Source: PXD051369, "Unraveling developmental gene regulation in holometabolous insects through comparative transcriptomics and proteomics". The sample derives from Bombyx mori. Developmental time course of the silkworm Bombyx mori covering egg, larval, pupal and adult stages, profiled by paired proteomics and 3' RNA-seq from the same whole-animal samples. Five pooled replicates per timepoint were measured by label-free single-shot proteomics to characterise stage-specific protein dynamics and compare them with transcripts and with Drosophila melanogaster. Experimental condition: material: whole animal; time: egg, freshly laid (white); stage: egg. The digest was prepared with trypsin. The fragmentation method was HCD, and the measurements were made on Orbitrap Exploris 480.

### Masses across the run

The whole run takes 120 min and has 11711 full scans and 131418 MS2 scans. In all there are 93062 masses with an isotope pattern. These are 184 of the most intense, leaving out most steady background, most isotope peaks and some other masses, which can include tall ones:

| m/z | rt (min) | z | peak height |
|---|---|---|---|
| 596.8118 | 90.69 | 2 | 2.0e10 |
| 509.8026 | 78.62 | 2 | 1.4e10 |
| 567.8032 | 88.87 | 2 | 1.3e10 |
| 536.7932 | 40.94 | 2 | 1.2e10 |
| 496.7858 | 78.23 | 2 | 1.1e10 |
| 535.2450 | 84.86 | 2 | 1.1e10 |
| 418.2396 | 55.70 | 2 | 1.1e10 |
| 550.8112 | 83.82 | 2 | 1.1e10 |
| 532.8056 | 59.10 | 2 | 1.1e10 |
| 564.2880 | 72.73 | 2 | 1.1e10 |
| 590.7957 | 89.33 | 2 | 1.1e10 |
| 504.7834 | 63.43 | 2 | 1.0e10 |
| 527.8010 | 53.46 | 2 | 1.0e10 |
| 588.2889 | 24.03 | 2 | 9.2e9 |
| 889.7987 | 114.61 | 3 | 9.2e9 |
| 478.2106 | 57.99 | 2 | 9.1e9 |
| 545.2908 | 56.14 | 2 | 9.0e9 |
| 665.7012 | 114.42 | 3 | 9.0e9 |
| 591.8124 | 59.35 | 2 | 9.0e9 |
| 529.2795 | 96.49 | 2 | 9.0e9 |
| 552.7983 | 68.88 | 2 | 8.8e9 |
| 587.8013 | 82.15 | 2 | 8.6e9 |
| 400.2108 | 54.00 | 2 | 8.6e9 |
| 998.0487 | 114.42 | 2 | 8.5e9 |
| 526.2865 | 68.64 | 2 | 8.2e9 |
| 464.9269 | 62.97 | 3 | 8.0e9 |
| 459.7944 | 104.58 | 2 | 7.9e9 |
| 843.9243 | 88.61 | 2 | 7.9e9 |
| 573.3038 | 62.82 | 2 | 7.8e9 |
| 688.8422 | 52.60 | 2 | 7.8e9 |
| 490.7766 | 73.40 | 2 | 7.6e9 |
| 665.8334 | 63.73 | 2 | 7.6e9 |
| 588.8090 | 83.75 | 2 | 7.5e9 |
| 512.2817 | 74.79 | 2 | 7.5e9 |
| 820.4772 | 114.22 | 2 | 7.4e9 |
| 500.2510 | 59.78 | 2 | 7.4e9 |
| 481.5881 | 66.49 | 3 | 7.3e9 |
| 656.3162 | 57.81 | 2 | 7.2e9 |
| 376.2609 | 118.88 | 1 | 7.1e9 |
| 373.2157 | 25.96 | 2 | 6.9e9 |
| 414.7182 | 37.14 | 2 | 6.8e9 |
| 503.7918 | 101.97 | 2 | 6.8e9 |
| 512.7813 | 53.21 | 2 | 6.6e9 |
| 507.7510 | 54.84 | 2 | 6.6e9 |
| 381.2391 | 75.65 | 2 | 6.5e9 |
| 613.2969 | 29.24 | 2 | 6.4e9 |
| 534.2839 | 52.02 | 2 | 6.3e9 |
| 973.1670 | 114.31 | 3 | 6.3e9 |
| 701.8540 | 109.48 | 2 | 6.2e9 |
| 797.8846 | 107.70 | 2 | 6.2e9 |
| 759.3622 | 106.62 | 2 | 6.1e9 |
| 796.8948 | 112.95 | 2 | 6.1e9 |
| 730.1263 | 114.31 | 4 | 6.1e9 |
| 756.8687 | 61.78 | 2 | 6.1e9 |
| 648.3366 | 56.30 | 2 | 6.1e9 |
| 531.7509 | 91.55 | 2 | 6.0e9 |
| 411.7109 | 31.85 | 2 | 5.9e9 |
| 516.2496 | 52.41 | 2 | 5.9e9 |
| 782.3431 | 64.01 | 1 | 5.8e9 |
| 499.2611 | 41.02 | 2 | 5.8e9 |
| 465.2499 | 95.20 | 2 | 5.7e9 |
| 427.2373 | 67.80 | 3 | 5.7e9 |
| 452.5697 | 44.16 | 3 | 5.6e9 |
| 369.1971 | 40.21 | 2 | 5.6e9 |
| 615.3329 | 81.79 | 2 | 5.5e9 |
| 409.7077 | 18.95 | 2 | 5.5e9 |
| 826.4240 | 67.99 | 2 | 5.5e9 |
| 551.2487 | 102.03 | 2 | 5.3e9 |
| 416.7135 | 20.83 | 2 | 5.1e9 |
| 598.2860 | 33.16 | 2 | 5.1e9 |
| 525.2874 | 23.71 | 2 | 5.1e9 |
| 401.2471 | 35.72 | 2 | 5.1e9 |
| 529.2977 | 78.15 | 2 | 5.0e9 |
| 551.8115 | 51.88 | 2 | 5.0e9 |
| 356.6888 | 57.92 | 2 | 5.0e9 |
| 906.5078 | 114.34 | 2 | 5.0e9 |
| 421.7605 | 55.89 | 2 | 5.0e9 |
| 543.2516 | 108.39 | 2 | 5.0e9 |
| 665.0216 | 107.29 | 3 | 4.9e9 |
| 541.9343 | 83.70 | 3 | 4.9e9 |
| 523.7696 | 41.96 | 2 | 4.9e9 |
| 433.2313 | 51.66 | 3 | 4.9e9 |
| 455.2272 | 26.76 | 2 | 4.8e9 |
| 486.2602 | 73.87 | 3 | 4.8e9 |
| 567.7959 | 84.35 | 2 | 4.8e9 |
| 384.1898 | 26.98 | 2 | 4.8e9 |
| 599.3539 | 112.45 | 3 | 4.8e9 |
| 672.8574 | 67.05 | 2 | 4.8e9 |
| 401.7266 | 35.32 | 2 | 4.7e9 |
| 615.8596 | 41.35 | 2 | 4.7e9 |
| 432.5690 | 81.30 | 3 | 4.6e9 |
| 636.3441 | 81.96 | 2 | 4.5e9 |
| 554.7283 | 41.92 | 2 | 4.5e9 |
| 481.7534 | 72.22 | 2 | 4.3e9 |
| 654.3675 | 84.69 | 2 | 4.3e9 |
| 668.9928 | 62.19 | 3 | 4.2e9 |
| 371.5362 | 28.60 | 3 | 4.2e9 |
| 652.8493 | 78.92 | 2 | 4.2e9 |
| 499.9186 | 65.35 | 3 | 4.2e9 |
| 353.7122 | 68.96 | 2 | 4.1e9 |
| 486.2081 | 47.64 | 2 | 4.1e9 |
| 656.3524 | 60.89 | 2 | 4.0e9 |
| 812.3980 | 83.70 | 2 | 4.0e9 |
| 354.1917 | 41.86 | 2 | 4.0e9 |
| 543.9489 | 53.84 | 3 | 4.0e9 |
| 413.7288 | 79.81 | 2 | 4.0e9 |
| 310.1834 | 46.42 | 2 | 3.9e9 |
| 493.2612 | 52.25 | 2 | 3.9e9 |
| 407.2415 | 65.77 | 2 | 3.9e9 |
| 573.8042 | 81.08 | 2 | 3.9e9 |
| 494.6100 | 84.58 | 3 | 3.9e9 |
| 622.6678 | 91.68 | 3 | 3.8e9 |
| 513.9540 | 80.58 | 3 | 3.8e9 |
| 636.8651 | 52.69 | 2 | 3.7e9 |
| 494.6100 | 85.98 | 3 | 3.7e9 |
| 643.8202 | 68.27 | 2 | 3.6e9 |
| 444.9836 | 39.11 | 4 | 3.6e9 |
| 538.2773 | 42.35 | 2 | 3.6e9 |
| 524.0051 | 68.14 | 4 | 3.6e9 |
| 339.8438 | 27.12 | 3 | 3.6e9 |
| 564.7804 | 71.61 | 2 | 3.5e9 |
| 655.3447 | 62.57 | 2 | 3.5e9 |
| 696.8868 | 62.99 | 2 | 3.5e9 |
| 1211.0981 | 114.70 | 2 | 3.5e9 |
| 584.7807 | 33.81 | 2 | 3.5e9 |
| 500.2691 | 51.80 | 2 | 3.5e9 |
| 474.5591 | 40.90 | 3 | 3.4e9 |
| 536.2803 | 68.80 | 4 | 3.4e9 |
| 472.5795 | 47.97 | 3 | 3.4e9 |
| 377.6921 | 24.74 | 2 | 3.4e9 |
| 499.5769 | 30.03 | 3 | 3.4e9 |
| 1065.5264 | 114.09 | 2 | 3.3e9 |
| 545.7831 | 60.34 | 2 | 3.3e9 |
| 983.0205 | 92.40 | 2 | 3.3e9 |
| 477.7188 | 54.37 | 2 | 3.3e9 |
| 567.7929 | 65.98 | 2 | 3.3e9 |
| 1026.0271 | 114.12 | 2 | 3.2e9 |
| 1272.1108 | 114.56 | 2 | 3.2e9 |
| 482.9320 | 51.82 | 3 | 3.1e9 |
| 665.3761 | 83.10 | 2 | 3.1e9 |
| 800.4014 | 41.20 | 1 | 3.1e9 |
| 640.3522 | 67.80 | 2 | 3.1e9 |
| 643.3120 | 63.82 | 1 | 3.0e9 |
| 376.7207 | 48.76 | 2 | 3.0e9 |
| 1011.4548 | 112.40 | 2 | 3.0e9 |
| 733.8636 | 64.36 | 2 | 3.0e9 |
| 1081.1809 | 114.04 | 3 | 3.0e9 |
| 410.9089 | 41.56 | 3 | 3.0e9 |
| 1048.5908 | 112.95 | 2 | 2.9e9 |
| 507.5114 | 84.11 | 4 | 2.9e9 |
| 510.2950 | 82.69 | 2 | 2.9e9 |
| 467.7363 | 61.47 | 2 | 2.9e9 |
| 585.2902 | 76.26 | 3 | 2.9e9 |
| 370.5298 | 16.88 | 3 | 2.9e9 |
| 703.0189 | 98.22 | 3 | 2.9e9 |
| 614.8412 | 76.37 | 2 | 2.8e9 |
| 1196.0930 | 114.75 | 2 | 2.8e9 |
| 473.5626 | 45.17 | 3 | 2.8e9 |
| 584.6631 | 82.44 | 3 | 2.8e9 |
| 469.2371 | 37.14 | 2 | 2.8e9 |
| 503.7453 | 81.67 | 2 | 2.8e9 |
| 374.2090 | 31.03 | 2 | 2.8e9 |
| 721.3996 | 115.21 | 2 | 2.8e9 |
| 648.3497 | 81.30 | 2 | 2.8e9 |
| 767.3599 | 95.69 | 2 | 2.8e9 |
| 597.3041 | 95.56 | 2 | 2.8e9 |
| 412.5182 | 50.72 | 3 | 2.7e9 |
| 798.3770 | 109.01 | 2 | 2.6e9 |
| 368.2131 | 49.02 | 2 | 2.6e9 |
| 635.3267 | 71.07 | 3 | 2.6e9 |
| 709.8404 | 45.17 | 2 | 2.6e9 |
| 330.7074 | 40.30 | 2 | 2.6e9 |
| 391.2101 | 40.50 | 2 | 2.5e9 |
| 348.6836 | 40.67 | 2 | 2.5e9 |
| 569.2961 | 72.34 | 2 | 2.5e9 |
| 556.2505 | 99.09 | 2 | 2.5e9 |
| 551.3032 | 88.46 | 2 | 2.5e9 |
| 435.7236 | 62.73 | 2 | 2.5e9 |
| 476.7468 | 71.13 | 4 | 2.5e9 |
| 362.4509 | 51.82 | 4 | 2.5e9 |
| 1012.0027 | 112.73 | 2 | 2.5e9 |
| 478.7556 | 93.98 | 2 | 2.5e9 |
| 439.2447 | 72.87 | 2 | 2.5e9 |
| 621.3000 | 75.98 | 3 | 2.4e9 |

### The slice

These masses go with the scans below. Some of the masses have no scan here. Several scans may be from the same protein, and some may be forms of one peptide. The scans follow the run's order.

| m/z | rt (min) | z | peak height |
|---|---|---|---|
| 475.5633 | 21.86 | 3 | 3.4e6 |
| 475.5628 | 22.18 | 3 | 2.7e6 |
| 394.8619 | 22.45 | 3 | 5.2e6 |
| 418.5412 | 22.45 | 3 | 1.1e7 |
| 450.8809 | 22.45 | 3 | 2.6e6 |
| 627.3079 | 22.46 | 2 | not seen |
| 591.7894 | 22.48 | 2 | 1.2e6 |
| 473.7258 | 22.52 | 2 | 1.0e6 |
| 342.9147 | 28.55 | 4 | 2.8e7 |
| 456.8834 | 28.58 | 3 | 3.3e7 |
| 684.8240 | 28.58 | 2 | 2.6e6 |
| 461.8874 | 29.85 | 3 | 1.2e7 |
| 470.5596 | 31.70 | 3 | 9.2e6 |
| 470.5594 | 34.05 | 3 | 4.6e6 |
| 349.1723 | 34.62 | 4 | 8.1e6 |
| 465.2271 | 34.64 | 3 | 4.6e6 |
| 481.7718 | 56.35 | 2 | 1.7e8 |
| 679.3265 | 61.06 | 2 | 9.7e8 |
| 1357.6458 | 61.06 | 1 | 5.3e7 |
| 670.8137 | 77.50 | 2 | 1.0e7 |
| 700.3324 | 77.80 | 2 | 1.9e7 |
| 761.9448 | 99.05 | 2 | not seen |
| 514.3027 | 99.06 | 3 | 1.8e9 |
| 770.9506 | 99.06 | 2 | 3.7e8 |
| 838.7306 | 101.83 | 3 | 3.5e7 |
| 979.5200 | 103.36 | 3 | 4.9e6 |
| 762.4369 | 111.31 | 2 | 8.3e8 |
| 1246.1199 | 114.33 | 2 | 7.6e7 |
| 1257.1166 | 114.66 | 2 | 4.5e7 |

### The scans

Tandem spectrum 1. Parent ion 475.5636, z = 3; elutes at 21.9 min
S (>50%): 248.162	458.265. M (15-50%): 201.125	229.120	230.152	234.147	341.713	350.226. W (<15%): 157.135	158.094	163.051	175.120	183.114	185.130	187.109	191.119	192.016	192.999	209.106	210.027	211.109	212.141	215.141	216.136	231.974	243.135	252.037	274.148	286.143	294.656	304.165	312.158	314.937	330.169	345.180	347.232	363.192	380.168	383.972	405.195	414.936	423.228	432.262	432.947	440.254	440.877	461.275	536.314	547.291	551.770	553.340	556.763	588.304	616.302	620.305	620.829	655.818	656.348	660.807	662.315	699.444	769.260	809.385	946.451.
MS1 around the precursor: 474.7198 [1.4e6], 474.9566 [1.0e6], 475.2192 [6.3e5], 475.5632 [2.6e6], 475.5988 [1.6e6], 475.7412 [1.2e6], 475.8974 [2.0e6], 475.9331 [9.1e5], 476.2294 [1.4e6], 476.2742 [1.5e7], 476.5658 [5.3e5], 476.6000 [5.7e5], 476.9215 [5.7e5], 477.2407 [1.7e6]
Explained peaks:
y1 175.12
y2 304.17
y3 432.26
y4 547.29
y4++ 274.15
y5 662.32
y6 809.39
y6++ 405.20
y7 946.45
y9++ 620.31
y10++ 655.82
b3 380.17
b5 616.30
a2 158.09
a5 588.30
Suggested sequence: NAH(cam)VHFDDKER (speculative) / NAHVH(cam)FDDKER (speculative)

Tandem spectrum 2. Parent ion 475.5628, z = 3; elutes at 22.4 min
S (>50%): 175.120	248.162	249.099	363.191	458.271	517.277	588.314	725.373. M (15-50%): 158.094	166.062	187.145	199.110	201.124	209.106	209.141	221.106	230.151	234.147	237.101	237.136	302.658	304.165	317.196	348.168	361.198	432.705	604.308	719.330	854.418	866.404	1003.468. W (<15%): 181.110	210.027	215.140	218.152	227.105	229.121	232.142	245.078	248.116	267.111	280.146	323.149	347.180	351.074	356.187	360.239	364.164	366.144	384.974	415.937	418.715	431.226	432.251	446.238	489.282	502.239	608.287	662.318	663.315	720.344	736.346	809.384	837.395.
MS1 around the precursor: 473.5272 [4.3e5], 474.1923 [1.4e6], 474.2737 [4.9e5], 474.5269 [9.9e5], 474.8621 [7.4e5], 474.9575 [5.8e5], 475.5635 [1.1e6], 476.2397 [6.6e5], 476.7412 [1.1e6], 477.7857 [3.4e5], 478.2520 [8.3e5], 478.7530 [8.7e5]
Explained peaks:
y1 175.12
y2 304.17
y3 489.28
y4 604.31
y4++ 302.66
y5 719.33
y6 866.40
y7 1003.47
y7++ 502.24
b3 323.15
b5++ 280.15
a2 158.09
Suggested sequence: NAHVHFDDK(cam)ER (fair)

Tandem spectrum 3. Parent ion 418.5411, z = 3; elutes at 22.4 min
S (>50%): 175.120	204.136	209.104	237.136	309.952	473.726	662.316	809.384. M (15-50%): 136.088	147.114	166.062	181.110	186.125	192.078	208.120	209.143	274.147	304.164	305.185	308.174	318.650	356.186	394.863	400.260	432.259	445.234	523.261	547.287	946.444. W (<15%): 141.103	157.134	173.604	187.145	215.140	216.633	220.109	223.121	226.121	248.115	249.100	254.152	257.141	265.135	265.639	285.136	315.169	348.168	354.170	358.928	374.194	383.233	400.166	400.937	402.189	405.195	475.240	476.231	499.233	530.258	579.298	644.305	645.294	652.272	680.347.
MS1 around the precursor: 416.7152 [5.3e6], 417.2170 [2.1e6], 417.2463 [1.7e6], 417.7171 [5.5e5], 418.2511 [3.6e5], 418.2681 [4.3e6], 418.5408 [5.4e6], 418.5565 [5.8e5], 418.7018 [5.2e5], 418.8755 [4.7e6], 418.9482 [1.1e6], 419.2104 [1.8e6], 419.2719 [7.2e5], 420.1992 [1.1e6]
Explained peaks:
y1 175.12
y2 304.16
y3 432.26
y3++ 216.63
y4 547.29
y4++ 274.15
y5 662.32
y6 809.38
y6++ 405.20
y7 946.44
y7++ 473.73
y8++ 523.26
y9+++ 394.86
b2 209.10
b3 308.17
b4 445.23
b4++ 223.12
b6++ 354.17
y3-NH3++ 208.12
y4-NH3 530.26
y5-H2O 644.31
y5-NH3 645.29
a2 181.11
internal HV-CO 209.14
internal HV 237.14
internal HF-CO 257.14
internal HF 285.14
internal HVH 374.19
internal HFD 400.17
internal VHFD 499.23
Suggested sequence: AHVHFDDKER (firm)

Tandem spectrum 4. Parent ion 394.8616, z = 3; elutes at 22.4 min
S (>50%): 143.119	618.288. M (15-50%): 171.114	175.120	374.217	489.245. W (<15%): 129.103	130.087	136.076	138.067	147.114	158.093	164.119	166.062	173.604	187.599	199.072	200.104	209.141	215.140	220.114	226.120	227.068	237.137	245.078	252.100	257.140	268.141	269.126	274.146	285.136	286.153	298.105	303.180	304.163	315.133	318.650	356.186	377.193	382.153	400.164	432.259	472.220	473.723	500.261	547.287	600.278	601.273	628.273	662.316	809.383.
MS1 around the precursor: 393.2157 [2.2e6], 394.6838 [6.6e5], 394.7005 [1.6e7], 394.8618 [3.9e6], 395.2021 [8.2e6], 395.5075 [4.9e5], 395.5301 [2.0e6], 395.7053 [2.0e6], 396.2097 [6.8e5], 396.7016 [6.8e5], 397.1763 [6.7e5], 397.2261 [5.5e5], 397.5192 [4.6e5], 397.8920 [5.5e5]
Compared with scan 3, this peptide measures about 71.04 Da lighter. The two peak together, so the shorter may have broken off the longer in the ion source. The peaks in common include scan 3's y1, y2, y3, y4, y4++, y5, y6 and y7++. Shifted by that mass, divided by the ion's charge: scan 3's b3 to 237.14 (b2 here), b4++ to 187.60 (b3++ here), b6++ to 318.65 (b5++ here).
Explained peaks:
y1 175.12
y2 304.16
y3 432.26
y4 547.29
y4++ 274.15
y5 662.32
y6 809.38
y7++ 473.72
b2 237.14
b3++ 187.60
b5++ 318.65
y1-NH3 158.09
y2-H2O 286.15
b3-H2O 356.19
b5-H2O 618.29
a2 209.14
internal HFD 400.16
Suggested sequence: HVHFDDKER (firm)

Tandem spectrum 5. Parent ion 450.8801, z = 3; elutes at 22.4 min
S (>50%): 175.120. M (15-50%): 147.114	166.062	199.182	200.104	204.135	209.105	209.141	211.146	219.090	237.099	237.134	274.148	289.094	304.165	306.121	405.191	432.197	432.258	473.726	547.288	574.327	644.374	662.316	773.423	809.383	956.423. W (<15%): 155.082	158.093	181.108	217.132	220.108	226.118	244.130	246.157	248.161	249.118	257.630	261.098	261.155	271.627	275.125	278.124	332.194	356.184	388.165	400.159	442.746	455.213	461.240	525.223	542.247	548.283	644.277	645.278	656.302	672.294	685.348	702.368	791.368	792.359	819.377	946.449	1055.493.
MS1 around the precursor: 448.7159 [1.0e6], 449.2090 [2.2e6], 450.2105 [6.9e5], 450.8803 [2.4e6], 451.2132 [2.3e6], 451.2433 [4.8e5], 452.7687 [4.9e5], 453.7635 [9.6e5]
Relative to scan 3, this peptide measures about 97.02 Da heavier. The two peak together, so the shorter may have broken off the longer in the ion source. Recurring here: scan 3's y2, y3, y4, y4++, y5, y6, y7 and y7++. Moved by the same mass, divided by the ion's charge: that scan's b2 to 306.12 (b3 here), b3 to 405.19 (b4 here), b4 to 542.25 (b5 here), b4++ to 271.63 (b5++ here).
Explained peaks:
y1 175.12
y2 304.17
y3 432.26
y4 547.29
y4++ 274.15
y5 662.32
y6 809.38
y7 946.45
y7++ 473.73
b3 306.12
b4 405.19
b5 542.25
b5++ 271.63
y1-NH3 158.09
y6-H2O 791.37
y6-NH3 792.36
b3-NH3 289.09
b4-NH3 388.17
b5-NH3 525.22
b6-NH3 672.29
a3 278.12
internal AH-CO 181.11
internal AH 209.11
internal HV-CO 209.14
internal HV 237.13
internal DK 244.13
Suggested sequence: N(-nh3)AHVHFDDKER (fair)

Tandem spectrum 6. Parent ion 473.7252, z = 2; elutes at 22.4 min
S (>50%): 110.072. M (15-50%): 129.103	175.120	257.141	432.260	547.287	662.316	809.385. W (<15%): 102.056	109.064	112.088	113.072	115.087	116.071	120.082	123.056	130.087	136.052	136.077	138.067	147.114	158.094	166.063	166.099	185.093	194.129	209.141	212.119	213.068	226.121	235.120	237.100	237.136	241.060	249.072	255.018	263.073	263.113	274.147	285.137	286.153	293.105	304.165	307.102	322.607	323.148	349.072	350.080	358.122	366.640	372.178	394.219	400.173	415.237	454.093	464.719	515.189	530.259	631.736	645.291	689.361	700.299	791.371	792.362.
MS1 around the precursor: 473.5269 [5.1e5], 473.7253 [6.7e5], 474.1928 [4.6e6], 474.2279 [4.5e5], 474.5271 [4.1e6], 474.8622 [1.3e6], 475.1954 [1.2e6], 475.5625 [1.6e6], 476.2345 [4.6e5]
Against scan 4, this peptide measures about 236.13 Da lighter. The peaks in common include scan 4's y1, y2, y3, y4, y4++, y5 and y6.
Explained peaks:
y1 175.12
y2 304.17
y3 432.26
y4 547.29
y4++ 274.15
y5 662.32
y6 809.39
b2 285.14
b4 515.19
y1-NH3 158.09
y2-H2O 286.15
y3-NH3 415.24
y4-NH3 530.26
y5-NH3 645.29
y5-NH3++ 323.15
y6-H2O 791.37
y6-NH3 792.36
a2 257.14
prec-H2O++ 464.72
Imm-E 102.06
Imm-H 110.07
Imm-R-NH3 112.09
Imm-F 120.08
Suggested sequence: HFDDKER (firm)

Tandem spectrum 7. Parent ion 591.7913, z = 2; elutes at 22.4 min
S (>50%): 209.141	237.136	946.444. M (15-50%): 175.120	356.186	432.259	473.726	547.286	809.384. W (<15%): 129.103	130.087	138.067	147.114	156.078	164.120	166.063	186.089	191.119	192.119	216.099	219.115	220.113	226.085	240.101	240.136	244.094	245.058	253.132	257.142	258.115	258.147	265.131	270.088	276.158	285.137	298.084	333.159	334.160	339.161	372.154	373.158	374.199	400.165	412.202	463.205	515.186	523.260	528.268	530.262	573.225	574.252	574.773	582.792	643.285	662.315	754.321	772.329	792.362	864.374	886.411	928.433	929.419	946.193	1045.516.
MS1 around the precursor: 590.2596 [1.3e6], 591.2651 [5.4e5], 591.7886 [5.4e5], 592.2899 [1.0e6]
The same neutral mass as scan 4, in a different charge state and at about the same time. Shared peaks include scan 4's b2, y1, y3, y4, y5, y6 and y7++.
Explained peaks:
y1 175.12
y3 432.26
y4 547.29
y5 662.32
y6 809.38
y7 946.44
y7++ 473.73
y8 1045.52
y8++ 523.26
b2 237.14
b3 374.20
y4-NH3 530.26
y6-NH3 792.36
y7-H2O 928.43
y7-NH3 929.42
b3-H2O 356.19
a2 209.14
internal KE-H2O 240.14
internal HF-CO 257.14
internal KE 258.15
internal HF 285.14
internal HFD 400.17
Suggested sequence: HVHFDDKER (firm)

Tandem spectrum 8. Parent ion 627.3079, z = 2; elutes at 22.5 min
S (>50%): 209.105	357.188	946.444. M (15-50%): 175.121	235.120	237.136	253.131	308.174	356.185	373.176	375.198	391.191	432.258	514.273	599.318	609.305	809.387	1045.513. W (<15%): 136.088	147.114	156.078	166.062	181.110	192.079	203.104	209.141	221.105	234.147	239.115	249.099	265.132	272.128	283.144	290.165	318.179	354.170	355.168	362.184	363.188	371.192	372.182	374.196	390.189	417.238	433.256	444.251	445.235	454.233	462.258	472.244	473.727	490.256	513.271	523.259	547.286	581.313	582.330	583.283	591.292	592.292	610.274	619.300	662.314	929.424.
The same neutral mass as scan 3, in a different charge state and at about the same time. Shared peaks include scan 3's y1, y3, y4, y5, y6, y7, y7++ and y8++.
Explained peaks:
y1 175.12
y3 432.26
y4 547.29
y5 662.31
y6 809.39
y7 946.44
y7++ 473.73
y8 1045.51
y8++ 523.26
b2 209.11
b3 308.17
b4 445.24
b6++ 354.17
y7-NH3 929.42
y9-NH3++ 583.28
b3-H2O 290.17
a2 181.11
a4 417.24
internal HV-CO 209.14
internal HV 237.14
internal DKE 373.18
internal HVH 374.20
Suggested sequence: AHVHFDDKER (firm)

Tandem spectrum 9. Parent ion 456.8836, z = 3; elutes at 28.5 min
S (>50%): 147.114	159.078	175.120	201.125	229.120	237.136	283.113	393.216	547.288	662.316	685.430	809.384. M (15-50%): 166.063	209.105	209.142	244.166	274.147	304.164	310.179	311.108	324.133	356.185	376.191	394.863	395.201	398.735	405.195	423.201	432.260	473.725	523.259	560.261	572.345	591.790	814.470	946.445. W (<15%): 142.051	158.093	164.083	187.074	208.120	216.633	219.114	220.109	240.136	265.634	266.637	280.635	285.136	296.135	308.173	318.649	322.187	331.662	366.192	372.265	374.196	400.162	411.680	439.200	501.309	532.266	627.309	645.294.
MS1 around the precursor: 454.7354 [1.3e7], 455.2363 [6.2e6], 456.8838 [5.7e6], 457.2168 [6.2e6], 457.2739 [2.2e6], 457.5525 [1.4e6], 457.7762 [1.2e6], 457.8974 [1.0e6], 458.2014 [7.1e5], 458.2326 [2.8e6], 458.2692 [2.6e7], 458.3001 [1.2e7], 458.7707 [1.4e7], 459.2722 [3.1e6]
Relative to scan 3, this peptide measures about 115.03 Da heavier. Shared peaks include scan 3's y4++, y5, y6, y6++, y7, y7++, y8++ and y9+++. Shifted by that mass, divided by the ion's charge: scan 3's b2 to 324.13 (b3 here), b3 to 423.20 (b4 here), b4 to 560.26 (b5 here), b4++ to 280.64 (b5++ here), b6++ to 411.68 (b7++ here).
Explained peaks:
y1 175.12
y2 304.16
y3 432.26
y3++ 216.63
y4 547.29
y4++ 274.15
y5 662.32
y5++ 331.66
y6 809.38
y6++ 405.20
y7 946.45
y7++ 473.73
y8++ 523.26
y9++ 591.79
y9+++ 394.86
y10++ 627.31
b2 187.07
b3 324.13
b4 423.20
b5 560.26
b5++ 280.64
b7++ 411.68
y1-NH3 158.09
y3-NH3++ 208.12
y4-NH3++ 265.63
y5-NH3 645.29
a2 159.08
a3 296.14
a5 532.27
internal AH 209.11
internal HV-CO 209.14
internal HV 237.14
internal HF 285.14
internal AHV 308.17
internal HVH 374.20
internal HFD 400.16
y9+++ isotope 395.20
Suggested sequence: N(deam)AHVHFDDKER (firm)

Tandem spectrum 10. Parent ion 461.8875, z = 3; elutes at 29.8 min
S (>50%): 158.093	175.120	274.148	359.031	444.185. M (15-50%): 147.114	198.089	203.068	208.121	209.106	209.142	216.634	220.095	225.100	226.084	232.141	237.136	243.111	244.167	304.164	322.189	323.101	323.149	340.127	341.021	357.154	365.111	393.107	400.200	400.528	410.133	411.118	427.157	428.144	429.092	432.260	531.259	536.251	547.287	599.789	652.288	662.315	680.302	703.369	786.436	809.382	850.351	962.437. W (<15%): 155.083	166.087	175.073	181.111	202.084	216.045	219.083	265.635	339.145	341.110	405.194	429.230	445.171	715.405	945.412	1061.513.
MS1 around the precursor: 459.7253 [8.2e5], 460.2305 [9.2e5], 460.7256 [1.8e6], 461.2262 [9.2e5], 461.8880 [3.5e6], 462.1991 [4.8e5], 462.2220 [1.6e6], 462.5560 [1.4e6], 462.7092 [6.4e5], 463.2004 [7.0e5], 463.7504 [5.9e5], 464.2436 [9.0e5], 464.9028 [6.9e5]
Relative to scan 9, this peptide measures about 15.01 Da heavier. Recurring here: scan 9's y2, y3, y3++, y4, y4++, y5, y6 and y6++.
Explained peaks:
y1 175.12
y2 304.16
y3 432.26
y3++ 216.63
y4 547.29
y4++ 274.15
y5 662.32
y6 809.38
y6++ 405.19
y7 962.44
y8 1061.51
y8++ 531.26
y9++ 599.79
b3 323.15
y3-NH3++ 208.12
y4-NH3++ 265.64
y7-NH3 945.41
a2 158.09
internal VH(ox)F 400.20
Suggested sequence: NAHVH(ox)FDDKER (good)

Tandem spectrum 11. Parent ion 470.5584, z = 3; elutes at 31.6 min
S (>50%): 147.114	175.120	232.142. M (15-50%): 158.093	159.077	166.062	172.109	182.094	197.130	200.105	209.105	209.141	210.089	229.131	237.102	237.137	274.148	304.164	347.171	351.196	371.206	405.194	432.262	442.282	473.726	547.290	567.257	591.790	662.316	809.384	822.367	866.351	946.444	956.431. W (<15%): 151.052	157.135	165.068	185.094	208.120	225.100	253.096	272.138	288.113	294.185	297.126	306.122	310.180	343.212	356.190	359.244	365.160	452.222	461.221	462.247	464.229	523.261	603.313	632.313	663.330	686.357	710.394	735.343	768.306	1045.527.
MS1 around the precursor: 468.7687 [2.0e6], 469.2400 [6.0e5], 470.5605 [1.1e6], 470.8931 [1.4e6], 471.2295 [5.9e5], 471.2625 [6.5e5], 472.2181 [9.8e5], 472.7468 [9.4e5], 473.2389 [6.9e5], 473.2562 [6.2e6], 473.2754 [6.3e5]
Relative to scan 10, the neutral mass is about 26.01 Da heavier. Shared peaks include that scan's y1, y2, y3, y4, y4++, y5, y6 and y6++.
Explained peaks:
y1 175.12
y2 304.16
y3 432.26
y4 547.29
y4++ 274.15
y5 662.32
y6 809.38
y6++ 405.19
y7 946.44
y7++ 473.73
y8++ 523.26
y9++ 591.79
b3 365.16
b4 464.23
y1-NH3 158.09
y3-NH3++ 208.12
b2-H2O 210.09
a2 200.11
Suggested sequence: (ac)-NAHVHFDDKER (good)

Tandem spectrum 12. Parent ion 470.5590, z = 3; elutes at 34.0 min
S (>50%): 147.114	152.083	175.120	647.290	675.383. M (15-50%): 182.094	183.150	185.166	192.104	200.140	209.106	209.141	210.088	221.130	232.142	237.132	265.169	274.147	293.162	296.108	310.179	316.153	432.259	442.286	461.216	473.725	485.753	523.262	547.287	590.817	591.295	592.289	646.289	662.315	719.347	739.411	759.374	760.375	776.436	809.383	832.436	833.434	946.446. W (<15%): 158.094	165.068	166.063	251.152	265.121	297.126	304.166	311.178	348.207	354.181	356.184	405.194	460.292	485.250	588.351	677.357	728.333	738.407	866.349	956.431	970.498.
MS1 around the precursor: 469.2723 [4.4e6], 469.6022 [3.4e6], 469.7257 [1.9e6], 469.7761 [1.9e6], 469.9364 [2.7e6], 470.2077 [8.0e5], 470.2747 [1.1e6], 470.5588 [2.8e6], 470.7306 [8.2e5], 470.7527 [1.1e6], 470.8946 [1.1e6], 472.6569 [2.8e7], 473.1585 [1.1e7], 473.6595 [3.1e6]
Same precursor as scan 11, but 2 min later. Shared peaks include scan 11's y4, y4++, y5, y6, y6++, y7, y7++ and y8++.
Explained peaks:
y1 175.12
y2 304.17
y3 432.26
y4 547.29
y4++ 274.15
y5 662.32
y6 809.38
y6++ 405.19
y7 946.45
y7++ 473.73
y8++ 523.26
y1-NH3 158.09
b2-H2O 210.09
Suggested sequence: (ac)-NAHVHFDDKER (fair)

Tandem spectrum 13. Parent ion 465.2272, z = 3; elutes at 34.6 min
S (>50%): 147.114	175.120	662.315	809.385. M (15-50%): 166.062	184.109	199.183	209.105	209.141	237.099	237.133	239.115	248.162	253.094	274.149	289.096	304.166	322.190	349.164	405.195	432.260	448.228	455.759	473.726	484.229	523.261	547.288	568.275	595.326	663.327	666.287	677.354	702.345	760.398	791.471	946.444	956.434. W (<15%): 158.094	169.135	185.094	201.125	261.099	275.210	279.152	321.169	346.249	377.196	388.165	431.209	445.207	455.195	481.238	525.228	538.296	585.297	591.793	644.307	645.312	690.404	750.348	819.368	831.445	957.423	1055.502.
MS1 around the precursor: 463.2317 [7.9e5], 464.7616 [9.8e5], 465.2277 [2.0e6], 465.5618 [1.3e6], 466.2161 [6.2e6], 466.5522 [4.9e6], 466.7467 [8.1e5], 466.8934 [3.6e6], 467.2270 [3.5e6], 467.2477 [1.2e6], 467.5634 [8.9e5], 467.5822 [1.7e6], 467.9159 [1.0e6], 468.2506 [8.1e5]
Against scan 10, this peptide measures about 10.02 Da heavier. Shared peaks include scan 10's y1, y2, y3, y4, y4++, y5, y6 and y6++.
Explained peaks:
y1 175.12
y2 304.17
y3 432.26
y4 547.29
y4++ 274.15
y5 662.32
y6 809.39
y6++ 405.20
y7 946.44
y7++ 473.73
y8++ 523.26
y9++ 591.79
b3 349.16
b5 585.30
y1-NH3 158.09
y5-H2O 644.31
b4-NH3 431.21
a2 184.11
a3 321.17
internal AH 209.11
Suggested sequence: (+26)-NAHVHFDDKER (good)

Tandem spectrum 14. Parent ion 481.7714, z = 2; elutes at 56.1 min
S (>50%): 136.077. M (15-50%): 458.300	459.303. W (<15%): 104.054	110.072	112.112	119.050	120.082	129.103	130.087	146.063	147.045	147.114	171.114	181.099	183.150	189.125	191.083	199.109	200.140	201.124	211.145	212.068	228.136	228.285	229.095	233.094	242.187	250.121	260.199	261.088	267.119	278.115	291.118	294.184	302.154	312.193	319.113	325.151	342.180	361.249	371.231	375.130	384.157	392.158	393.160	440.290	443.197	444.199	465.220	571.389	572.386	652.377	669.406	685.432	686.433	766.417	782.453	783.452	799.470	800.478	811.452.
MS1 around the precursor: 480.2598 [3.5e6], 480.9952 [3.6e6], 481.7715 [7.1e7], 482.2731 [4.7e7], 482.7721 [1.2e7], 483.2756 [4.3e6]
Explained peaks:
y1 147.11
y2 260.20
y3 361.25
y4 458.30
y5 571.39
y6 685.43
y7 799.47
b2 278.12
b3 392.16
y1-H2O 129.10
y1-NH3 130.09
y2-H2O 242.19
y4-H2O 440.29
y7-NH3 782.45
b2-NH3 261.09
b3-NH3 375.13
a2 250.12
internal PT-CO 171.11
internal PT-H2O 181.10
internal IP-CO 183.15
internal PT 199.11
internal NI-CO 200.14
internal IP 211.15
internal NI 228.14
internal NN 229.10
internal IPT-H2O 294.18
internal IPT 312.19
internal NNI 342.18
Imm-Y 136.08
Suggested sequence: YNNIPTIK (firm)

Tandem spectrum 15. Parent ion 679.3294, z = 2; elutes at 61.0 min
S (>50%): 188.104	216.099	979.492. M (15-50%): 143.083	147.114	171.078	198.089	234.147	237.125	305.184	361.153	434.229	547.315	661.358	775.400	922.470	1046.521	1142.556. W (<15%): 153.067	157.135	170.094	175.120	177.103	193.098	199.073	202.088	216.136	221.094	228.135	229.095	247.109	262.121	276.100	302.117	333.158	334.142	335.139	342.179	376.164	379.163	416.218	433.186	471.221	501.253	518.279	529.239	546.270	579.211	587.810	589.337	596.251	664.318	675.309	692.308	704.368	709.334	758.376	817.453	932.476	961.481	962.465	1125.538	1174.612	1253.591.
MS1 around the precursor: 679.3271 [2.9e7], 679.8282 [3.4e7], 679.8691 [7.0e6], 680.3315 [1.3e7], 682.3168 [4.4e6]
Explained peaks:
y1 147.11
y2 234.15
y3 305.18
y4 434.23
y5 547.32
y6 661.36
y7 775.40
y8 922.47
y9 979.49
y10 1142.56
b2 216.10
b3 379.16
y2-H2O 216.14
y4-H2O 416.22
y7-NH3 758.38
y9-H2O 961.48
y9-NH3 962.47
y10-NH3 1125.54
b2-H2O 198.09
b2-NH3 199.07
b3-H2O 361.15
a2 188.10
internal YG-CO 193.10
internal YG 221.09
internal NI 228.14
internal NN 229.10
internal FN 262.12
internal NNI 342.18
internal FNN 376.16
internal GFNN 433.19
internal NNIE 471.22
Suggested sequence: NTYGFNNIEASK (firm)

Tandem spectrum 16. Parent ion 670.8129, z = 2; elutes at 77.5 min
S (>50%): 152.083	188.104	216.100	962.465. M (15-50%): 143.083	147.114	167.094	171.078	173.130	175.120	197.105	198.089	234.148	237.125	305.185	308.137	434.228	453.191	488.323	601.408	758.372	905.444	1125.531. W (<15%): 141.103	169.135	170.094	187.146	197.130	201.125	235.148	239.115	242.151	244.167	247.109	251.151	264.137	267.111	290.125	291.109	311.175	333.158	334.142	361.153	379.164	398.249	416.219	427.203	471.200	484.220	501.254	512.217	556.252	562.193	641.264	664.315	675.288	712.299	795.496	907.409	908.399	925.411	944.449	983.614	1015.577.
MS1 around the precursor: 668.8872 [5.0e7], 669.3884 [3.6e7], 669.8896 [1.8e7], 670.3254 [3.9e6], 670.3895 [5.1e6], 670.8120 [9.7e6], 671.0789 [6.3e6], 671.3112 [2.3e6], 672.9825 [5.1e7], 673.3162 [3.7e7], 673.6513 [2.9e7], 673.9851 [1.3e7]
Explained peaks:
y1 147.11
y2 234.15
y3 305.19
y4 434.23
y7 758.37
y8 905.44
y9 962.47
y10 1125.53
b2 216.10
b3 379.16
b8 907.41
y4-H2O 416.22
y9-H2O 944.45
b2-H2O 198.09
b3-H2O 361.15
a2 188.10
Suggested sequence: NTYGFNN(-nh3)IEASK (speculative) / NTYGFN(-nh3)NIEASK (speculative)

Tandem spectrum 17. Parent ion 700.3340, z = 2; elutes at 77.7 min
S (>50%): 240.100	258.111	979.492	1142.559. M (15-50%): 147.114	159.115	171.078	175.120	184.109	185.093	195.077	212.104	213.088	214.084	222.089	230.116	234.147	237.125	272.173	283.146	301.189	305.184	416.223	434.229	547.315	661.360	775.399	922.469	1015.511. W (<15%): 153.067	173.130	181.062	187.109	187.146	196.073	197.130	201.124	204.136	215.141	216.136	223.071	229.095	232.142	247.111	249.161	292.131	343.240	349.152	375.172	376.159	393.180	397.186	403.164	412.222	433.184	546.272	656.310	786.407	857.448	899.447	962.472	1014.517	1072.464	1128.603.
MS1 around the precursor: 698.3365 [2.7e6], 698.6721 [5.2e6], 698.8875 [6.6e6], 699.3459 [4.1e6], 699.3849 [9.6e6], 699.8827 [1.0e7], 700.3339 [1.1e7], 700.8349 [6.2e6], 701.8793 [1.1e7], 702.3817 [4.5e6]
Against scan 15, this peptide measures about 42.01 Da heavier. The peaks in common include that scan's y3, y4, y5, y6, y7, y8, y9 and y10. Moved by the same mass: that scan's b2 to 258.11.
Explained peaks:
y1 147.11
y2 234.15
y3 305.18
y4 434.23
y5 547.32
y6 661.36
y7 775.40
y8 922.47
y9 979.49
y10 1142.56
b2 258.11
y2-H2O 216.14
y9-NH3 962.47
b2-H2O 240.10
b3-H2O 403.16
a2 230.12
a3 393.18
internal NN 229.10
internal GFNN 433.18
Suggested sequence: (ac)-NTYGFNNIEASK (good)

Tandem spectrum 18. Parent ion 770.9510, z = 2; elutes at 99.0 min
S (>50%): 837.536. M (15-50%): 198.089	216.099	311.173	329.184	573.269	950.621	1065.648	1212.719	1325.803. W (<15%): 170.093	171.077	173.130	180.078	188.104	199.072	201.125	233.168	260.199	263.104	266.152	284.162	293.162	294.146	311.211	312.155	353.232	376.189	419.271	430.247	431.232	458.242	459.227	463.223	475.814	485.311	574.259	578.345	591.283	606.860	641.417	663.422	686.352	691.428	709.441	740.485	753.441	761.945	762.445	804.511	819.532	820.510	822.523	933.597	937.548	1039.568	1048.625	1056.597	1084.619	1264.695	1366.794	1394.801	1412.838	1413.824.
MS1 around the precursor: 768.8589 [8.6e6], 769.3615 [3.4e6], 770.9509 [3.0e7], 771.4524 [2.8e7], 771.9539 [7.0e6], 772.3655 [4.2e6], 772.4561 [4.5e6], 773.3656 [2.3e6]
Explained peaks:
y2 260.20
y5 485.31
y6 641.42
y7 740.49
y8 837.54
y8++ 419.27
y9 950.62
y9++ 475.81
y10 1065.65
y11 1212.72
y11++ 606.86
y12 1325.80
y13 1412.84
b2 216.10
b3 329.18
b5 591.28
b9 1056.60
b13 1394.80
y8-NH3 820.51
y9-NH3 933.60
y10-NH3 1048.63
b2-H2O 198.09
b2-NH3 199.07
b3-H2O 311.17
b3-NH3 312.16
b4-H2O 458.24
b4-NH3 459.23
b5-H2O 573.27
b5-NH3 574.26
b6-H2O 686.35
b9-NH3 1039.57
a2 188.10
a13 1366.79
prec-H2O++ 761.95
prec-NH3++ 762.45
internal SL-CO 173.13
internal SL 201.13
internal FD 263.10
internal PVR 353.23
internal LFD 376.19
internal SLFD 463.22
internal PVRPGA 578.35
Suggested sequence: QSLFDLPVRPGAIK (firm)

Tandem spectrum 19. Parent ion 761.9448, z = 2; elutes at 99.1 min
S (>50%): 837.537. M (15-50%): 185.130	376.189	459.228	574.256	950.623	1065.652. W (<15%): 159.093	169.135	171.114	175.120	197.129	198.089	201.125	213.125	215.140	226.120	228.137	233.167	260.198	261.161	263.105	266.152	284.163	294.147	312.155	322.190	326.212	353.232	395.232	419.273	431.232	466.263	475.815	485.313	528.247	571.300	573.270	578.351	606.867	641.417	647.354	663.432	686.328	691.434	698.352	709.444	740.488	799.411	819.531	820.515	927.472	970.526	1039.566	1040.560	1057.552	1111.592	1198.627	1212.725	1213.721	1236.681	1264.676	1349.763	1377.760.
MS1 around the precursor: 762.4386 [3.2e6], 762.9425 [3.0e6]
Against scan 18, this peptide measures about 18.01 Da lighter. Shared peaks include scan 18's y7, y8, y8++, y9, y9++, y10, y11 and y11++. Shifted by that mass: scan 18's b2 to 198.09, b5 to 573.27.
Explained peaks:
y2 260.20
y5 485.31
y6 641.42
y7 740.49
y8 837.54
y8++ 419.27
y9 950.62
y9++ 475.82
y10 1065.65
y11 1212.73
y11++ 606.87
b2 198.09
b5 573.27
y8-NH3 820.52
b3-NH3 294.15
internal PGA 226.12
internal PVR 353.23
internal LFD 376.19
y11 isotope 1213.72
Suggested sequence: QS(-h2o)LFDLPVRPGAIK (good)

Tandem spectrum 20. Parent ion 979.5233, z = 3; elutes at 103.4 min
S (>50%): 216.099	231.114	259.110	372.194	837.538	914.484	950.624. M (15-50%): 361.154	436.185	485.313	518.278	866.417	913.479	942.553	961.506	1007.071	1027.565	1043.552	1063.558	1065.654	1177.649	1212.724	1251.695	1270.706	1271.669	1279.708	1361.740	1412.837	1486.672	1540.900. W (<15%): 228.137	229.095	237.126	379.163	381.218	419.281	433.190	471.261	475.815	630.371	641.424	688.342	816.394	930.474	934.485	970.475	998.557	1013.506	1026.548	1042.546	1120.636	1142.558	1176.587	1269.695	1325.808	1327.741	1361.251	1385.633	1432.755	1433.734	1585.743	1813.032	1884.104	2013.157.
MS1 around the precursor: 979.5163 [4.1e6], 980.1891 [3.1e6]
Compared with scan 18, this peptide measures about 1395.66 Da heavier. Recurring here: that scan's y6, y8, y9, y9++, y10, y11, y12 and y13.
Explained peaks:
y5 485.31
y6 641.42
y8 837.54
y9 950.62
y9++ 475.82
y10 1065.65
y11 1212.72
y12 1325.81
y13 1412.84
y14 1540.90
y16 1813.03
y17 1884.10
y17++ 942.55
y18 2013.16
y18++ 1007.07
y20++ 1120.64
y21++ 1177.65
y23++ 1279.71
y24++ 1361.25
b2 216.10
b3 379.16
b4 436.19
y18-NH3++ 998.56
y23-H2O++ 1270.71
b3-H2O 361.15
internal NI 228.14
internal NN 229.10
internal GFNN 433.19
Suggested sequence: NTYGFNNIEASK(cam)QSLFDLPVRPGAIK (fair)

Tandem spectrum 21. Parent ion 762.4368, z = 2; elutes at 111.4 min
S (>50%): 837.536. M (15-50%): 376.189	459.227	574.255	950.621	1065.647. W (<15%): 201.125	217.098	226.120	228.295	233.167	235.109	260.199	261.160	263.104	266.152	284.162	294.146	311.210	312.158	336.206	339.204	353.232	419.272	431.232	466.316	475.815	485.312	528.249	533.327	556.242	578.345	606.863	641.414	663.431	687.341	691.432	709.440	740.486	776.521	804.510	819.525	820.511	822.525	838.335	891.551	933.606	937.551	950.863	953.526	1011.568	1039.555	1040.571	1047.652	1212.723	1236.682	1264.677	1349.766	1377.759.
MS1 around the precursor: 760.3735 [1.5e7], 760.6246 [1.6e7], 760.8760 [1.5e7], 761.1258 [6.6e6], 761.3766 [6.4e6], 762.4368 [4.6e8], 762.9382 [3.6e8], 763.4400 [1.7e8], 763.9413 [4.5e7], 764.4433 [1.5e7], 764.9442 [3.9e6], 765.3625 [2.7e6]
Against scan 18, the neutral mass is about 17.03 Da lighter. The peaks in common include that scan's y7, y8, y8++, y9, y9++, y10, y11 and y11++. Shifted by that mass: that scan's b3 to 312.16, b5 to 574.26, b9 to 1039.56, b13 to 1377.76.
Explained peaks:
y2 260.20
y5 485.31
y6 641.41
y7 740.49
y8 837.54
y8++ 419.27
y9 950.62
y9++ 475.82
y10 1065.65
y10++ 533.33
y11 1212.72
y11++ 606.86
b3 312.16
b4 459.23
b5 574.26
b6 687.34
b9 1039.56
b12 1264.68
b13 1377.76
y8-NH3 820.51
b3-H2O 294.15
b5-H2O 556.24
a3 284.16
a4 431.23
a9 1011.57
a12 1236.68
a13 1349.77
internal SL 201.13
internal PGA 226.12
internal LF-CO 233.17
internal FD-CO 235.11
internal LF 261.16
internal FD 263.10
internal PGAI 339.20
internal PVR 353.23
internal LFD 376.19
internal LPVR 466.32
internal PVRPGA 578.35
Suggested sequence: (pyro)-QSLFDLPVRPGAIK (firm)

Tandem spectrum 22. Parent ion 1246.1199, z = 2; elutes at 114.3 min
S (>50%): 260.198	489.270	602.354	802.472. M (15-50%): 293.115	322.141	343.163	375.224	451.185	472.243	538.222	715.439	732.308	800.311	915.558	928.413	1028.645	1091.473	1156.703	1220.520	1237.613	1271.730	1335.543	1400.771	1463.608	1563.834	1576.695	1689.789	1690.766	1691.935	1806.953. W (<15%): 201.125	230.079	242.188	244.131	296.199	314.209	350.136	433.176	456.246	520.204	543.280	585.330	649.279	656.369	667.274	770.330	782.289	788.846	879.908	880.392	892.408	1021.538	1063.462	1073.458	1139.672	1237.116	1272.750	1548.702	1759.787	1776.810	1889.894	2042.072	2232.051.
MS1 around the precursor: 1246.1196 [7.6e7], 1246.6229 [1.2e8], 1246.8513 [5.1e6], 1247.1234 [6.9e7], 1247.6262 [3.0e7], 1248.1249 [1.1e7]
Explained peaks:
y2 260.20
y3 375.22
y4 489.27
y5 602.35
y6 715.44
y7 802.47
y8 915.56
y9 1028.65
y10 1156.70
y11 1271.73
y12 1400.77
y13 1563.83
y14 1691.94
y15 1806.95
b3 322.14
b4 451.19
b5 538.22
b7 800.31
b8 928.41
b9 1091.47
b10 1220.52
b11 1335.54
b12 1463.61
b12++ 732.31
b13 1576.70
b13++ 788.85
b14 1689.79
b15 1776.81
b16 1889.89
b19 2232.05
y2-H2O 242.19
y4-NH3 472.24
y5-NH3 585.33
y10-NH3 1139.67
b4-H2O 433.18
b5-H2O 520.20
b6-H2O 667.27
b9-H2O 1073.46
b15-NH3 1759.79
b15-H2O++ 879.91
b15-NH3++ 880.39
a13 1548.70
prec-H2O++ 1237.12
prec-NH3++ 1237.61
internal IS 201.13
internal ND 230.08
internal DK 244.13
internal YE 293.12
internal IIS-H2O 296.20
internal IIS 314.21
internal IND 343.16
internal GYE 350.14
internal IIND 456.25
Suggested sequence: TGYESFDKYEDQIISIINDLK (firm)

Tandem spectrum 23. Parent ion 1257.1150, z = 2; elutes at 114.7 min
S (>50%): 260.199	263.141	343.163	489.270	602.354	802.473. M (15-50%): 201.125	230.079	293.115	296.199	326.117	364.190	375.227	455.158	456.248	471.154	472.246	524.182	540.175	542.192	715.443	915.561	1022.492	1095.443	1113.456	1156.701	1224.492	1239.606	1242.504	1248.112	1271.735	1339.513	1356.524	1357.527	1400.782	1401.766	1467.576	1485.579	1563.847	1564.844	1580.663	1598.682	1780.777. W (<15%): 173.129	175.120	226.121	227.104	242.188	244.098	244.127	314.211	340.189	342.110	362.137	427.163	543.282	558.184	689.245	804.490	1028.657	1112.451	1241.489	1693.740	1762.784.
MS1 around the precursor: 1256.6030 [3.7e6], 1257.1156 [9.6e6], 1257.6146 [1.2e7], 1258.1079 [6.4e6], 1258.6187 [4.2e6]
Against scan 22, this peptide measures about 21.99 Da heavier. Shared peaks include that scan's y5, y6, y7, y8, y10, y11, y12 and y13. Shifted by that mass: that scan's b9 to 1113.46, b10 to 1242.50, b11 to 1357.53, b12 to 1485.58, b13 to 1598.68.
Explained peaks:
y2 260.20
y3 375.23
y4 489.27
y5 602.35
y6 715.44
y7 802.47
y8 915.56
y10 1156.70
y11 1271.74
y12 1400.78
y13 1563.85
b9 1113.46
b10 1242.50
b11 1357.53
b12 1485.58
b13 1598.68
y2-H2O 242.19
y4-NH3 472.25
b4-H2O 455.16
b5-H2O 542.19
b9-H2O 1095.44
b10-H2O 1224.49
b11-H2O 1339.51
b12-H2O 1467.58
b13-H2O 1580.66
b14-H2O 1693.74
b15-H2O 1780.78
prec-H2O++ 1248.11
internal IS-CO 173.13
internal IS 201.13
internal ND 230.08
internal YE 293.12
internal IIS-H2O 296.20
internal IIS 314.21
internal IND 343.16
internal IIND 456.25
y13 isotope 1564.84
Suggested sequence: TGYESFDKYEDQIISIINDLK + a sodium ion in place of a proton (+21.982 Da) (site open) (good)

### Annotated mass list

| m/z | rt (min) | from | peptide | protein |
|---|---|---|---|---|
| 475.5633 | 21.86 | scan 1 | NAH(cam)VHFDDKER (only a guess) | Apolipophorins (A0A8R2AKU9), if the peptide is right |
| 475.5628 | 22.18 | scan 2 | NAHVHFDDK(cam)ER (uncertain) | Apolipophorins (A0A8R2AKU9), if the peptide is right |
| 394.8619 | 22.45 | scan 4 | HVHFDDKER | Apolipophorins (A0A8R2AKU9) |
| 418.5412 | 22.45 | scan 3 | AHVHFDDKER | Apolipophorins (A0A8R2AKU9) |
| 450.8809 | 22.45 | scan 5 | N(-nh3)AHVHFDDKER (uncertain) | Apolipophorins (A0A8R2AKU9), if the peptide is right |
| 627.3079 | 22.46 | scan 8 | AHVHFDDKER | Apolipophorins (A0A8R2AKU9) |
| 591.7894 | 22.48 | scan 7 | HVHFDDKER | Apolipophorins (A0A8R2AKU9) |
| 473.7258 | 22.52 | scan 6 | HFDDKER | Apolipophorins (A0A8R2AKU9) |
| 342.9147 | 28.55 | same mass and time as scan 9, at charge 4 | N(deam)AHVHFDDKER | Apolipophorins (A0A8R2AKU9) |
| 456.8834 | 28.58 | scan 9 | N(deam)AHVHFDDKER | Apolipophorins (A0A8R2AKU9) |
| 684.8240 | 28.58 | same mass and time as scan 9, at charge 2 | N(deam)AHVHFDDKER | Apolipophorins (A0A8R2AKU9) |
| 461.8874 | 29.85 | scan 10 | NAHVH(ox)FDDKER | Apolipophorins (A0A8R2AKU9) |
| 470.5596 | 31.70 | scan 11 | (ac)-NAHVHFDDKER | Apolipophorins (A0A8R2AKU9) |
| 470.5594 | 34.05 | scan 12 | (ac)-NAHVHFDDKER (uncertain) | Apolipophorins (A0A8R2AKU9), if the peptide is right |
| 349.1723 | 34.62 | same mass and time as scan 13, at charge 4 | (+26)-NAHVHFDDKER | Apolipophorins (A0A8R2AKU9) |
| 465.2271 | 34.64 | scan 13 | (+26)-NAHVHFDDKER | Apolipophorins (A0A8R2AKU9) |
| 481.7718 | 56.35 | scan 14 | YNNIPTIK | Apolipophorins (A0A8R2AKU9) |
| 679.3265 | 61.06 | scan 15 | NTYGFNNIEASK | Apolipophorins (A0A8R2AKU9) |
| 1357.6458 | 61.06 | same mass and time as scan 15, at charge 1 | NTYGFNNIEASK | Apolipophorins (A0A8R2AKU9) |
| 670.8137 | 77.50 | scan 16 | NTYGFNN(-nh3)IEASK (only a guess) | Apolipophorins (A0A8R2AKU9), if the peptide is right |
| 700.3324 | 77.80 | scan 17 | (ac)-NTYGFNNIEASK | Apolipophorins (A0A8R2AKU9) |
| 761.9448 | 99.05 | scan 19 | QS(-h2o)LFDLPVRPGAIK | Apolipophorins (A0A8R2AKU9) |
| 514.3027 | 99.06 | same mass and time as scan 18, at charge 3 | QSLFDLPVRPGAIK | Apolipophorins (A0A8R2AKU9) |
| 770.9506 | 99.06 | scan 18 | QSLFDLPVRPGAIK | Apolipophorins (A0A8R2AKU9) |
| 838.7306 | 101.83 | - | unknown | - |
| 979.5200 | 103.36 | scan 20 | NTYGFNNIEASK(cam)QSLFDLPVRPGAIK (uncertain) | Apolipophorins (A0A8R2AKU9), if the peptide is right |
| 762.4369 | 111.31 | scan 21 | (pyro)-QSLFDLPVRPGAIK | Apolipophorins (A0A8R2AKU9) |
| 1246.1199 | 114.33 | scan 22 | TGYESFDKYEDQIISIINDLK | Apolipophorins (A0A8R2AKU9) |
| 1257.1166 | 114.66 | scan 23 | TGYESFDKYEDQIISIINDLK, carrying a sodium ion in place of a proton (+21.982 Da) at an undetermined site | Apolipophorins (A0A8R2AKU9) |

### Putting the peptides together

- Scans 3, 4, 6, 7, 8, 9, 10, 11, 13, 14, 15, 17, 18, 19, 21, 22 and 23: 8 peptides of Apolipophorins (A0A8R2AKU9). These scans cover residues 3083-3148 of its 3314 residues. Scans 1, 2, 5, 12, 16 and 20 may belong here too.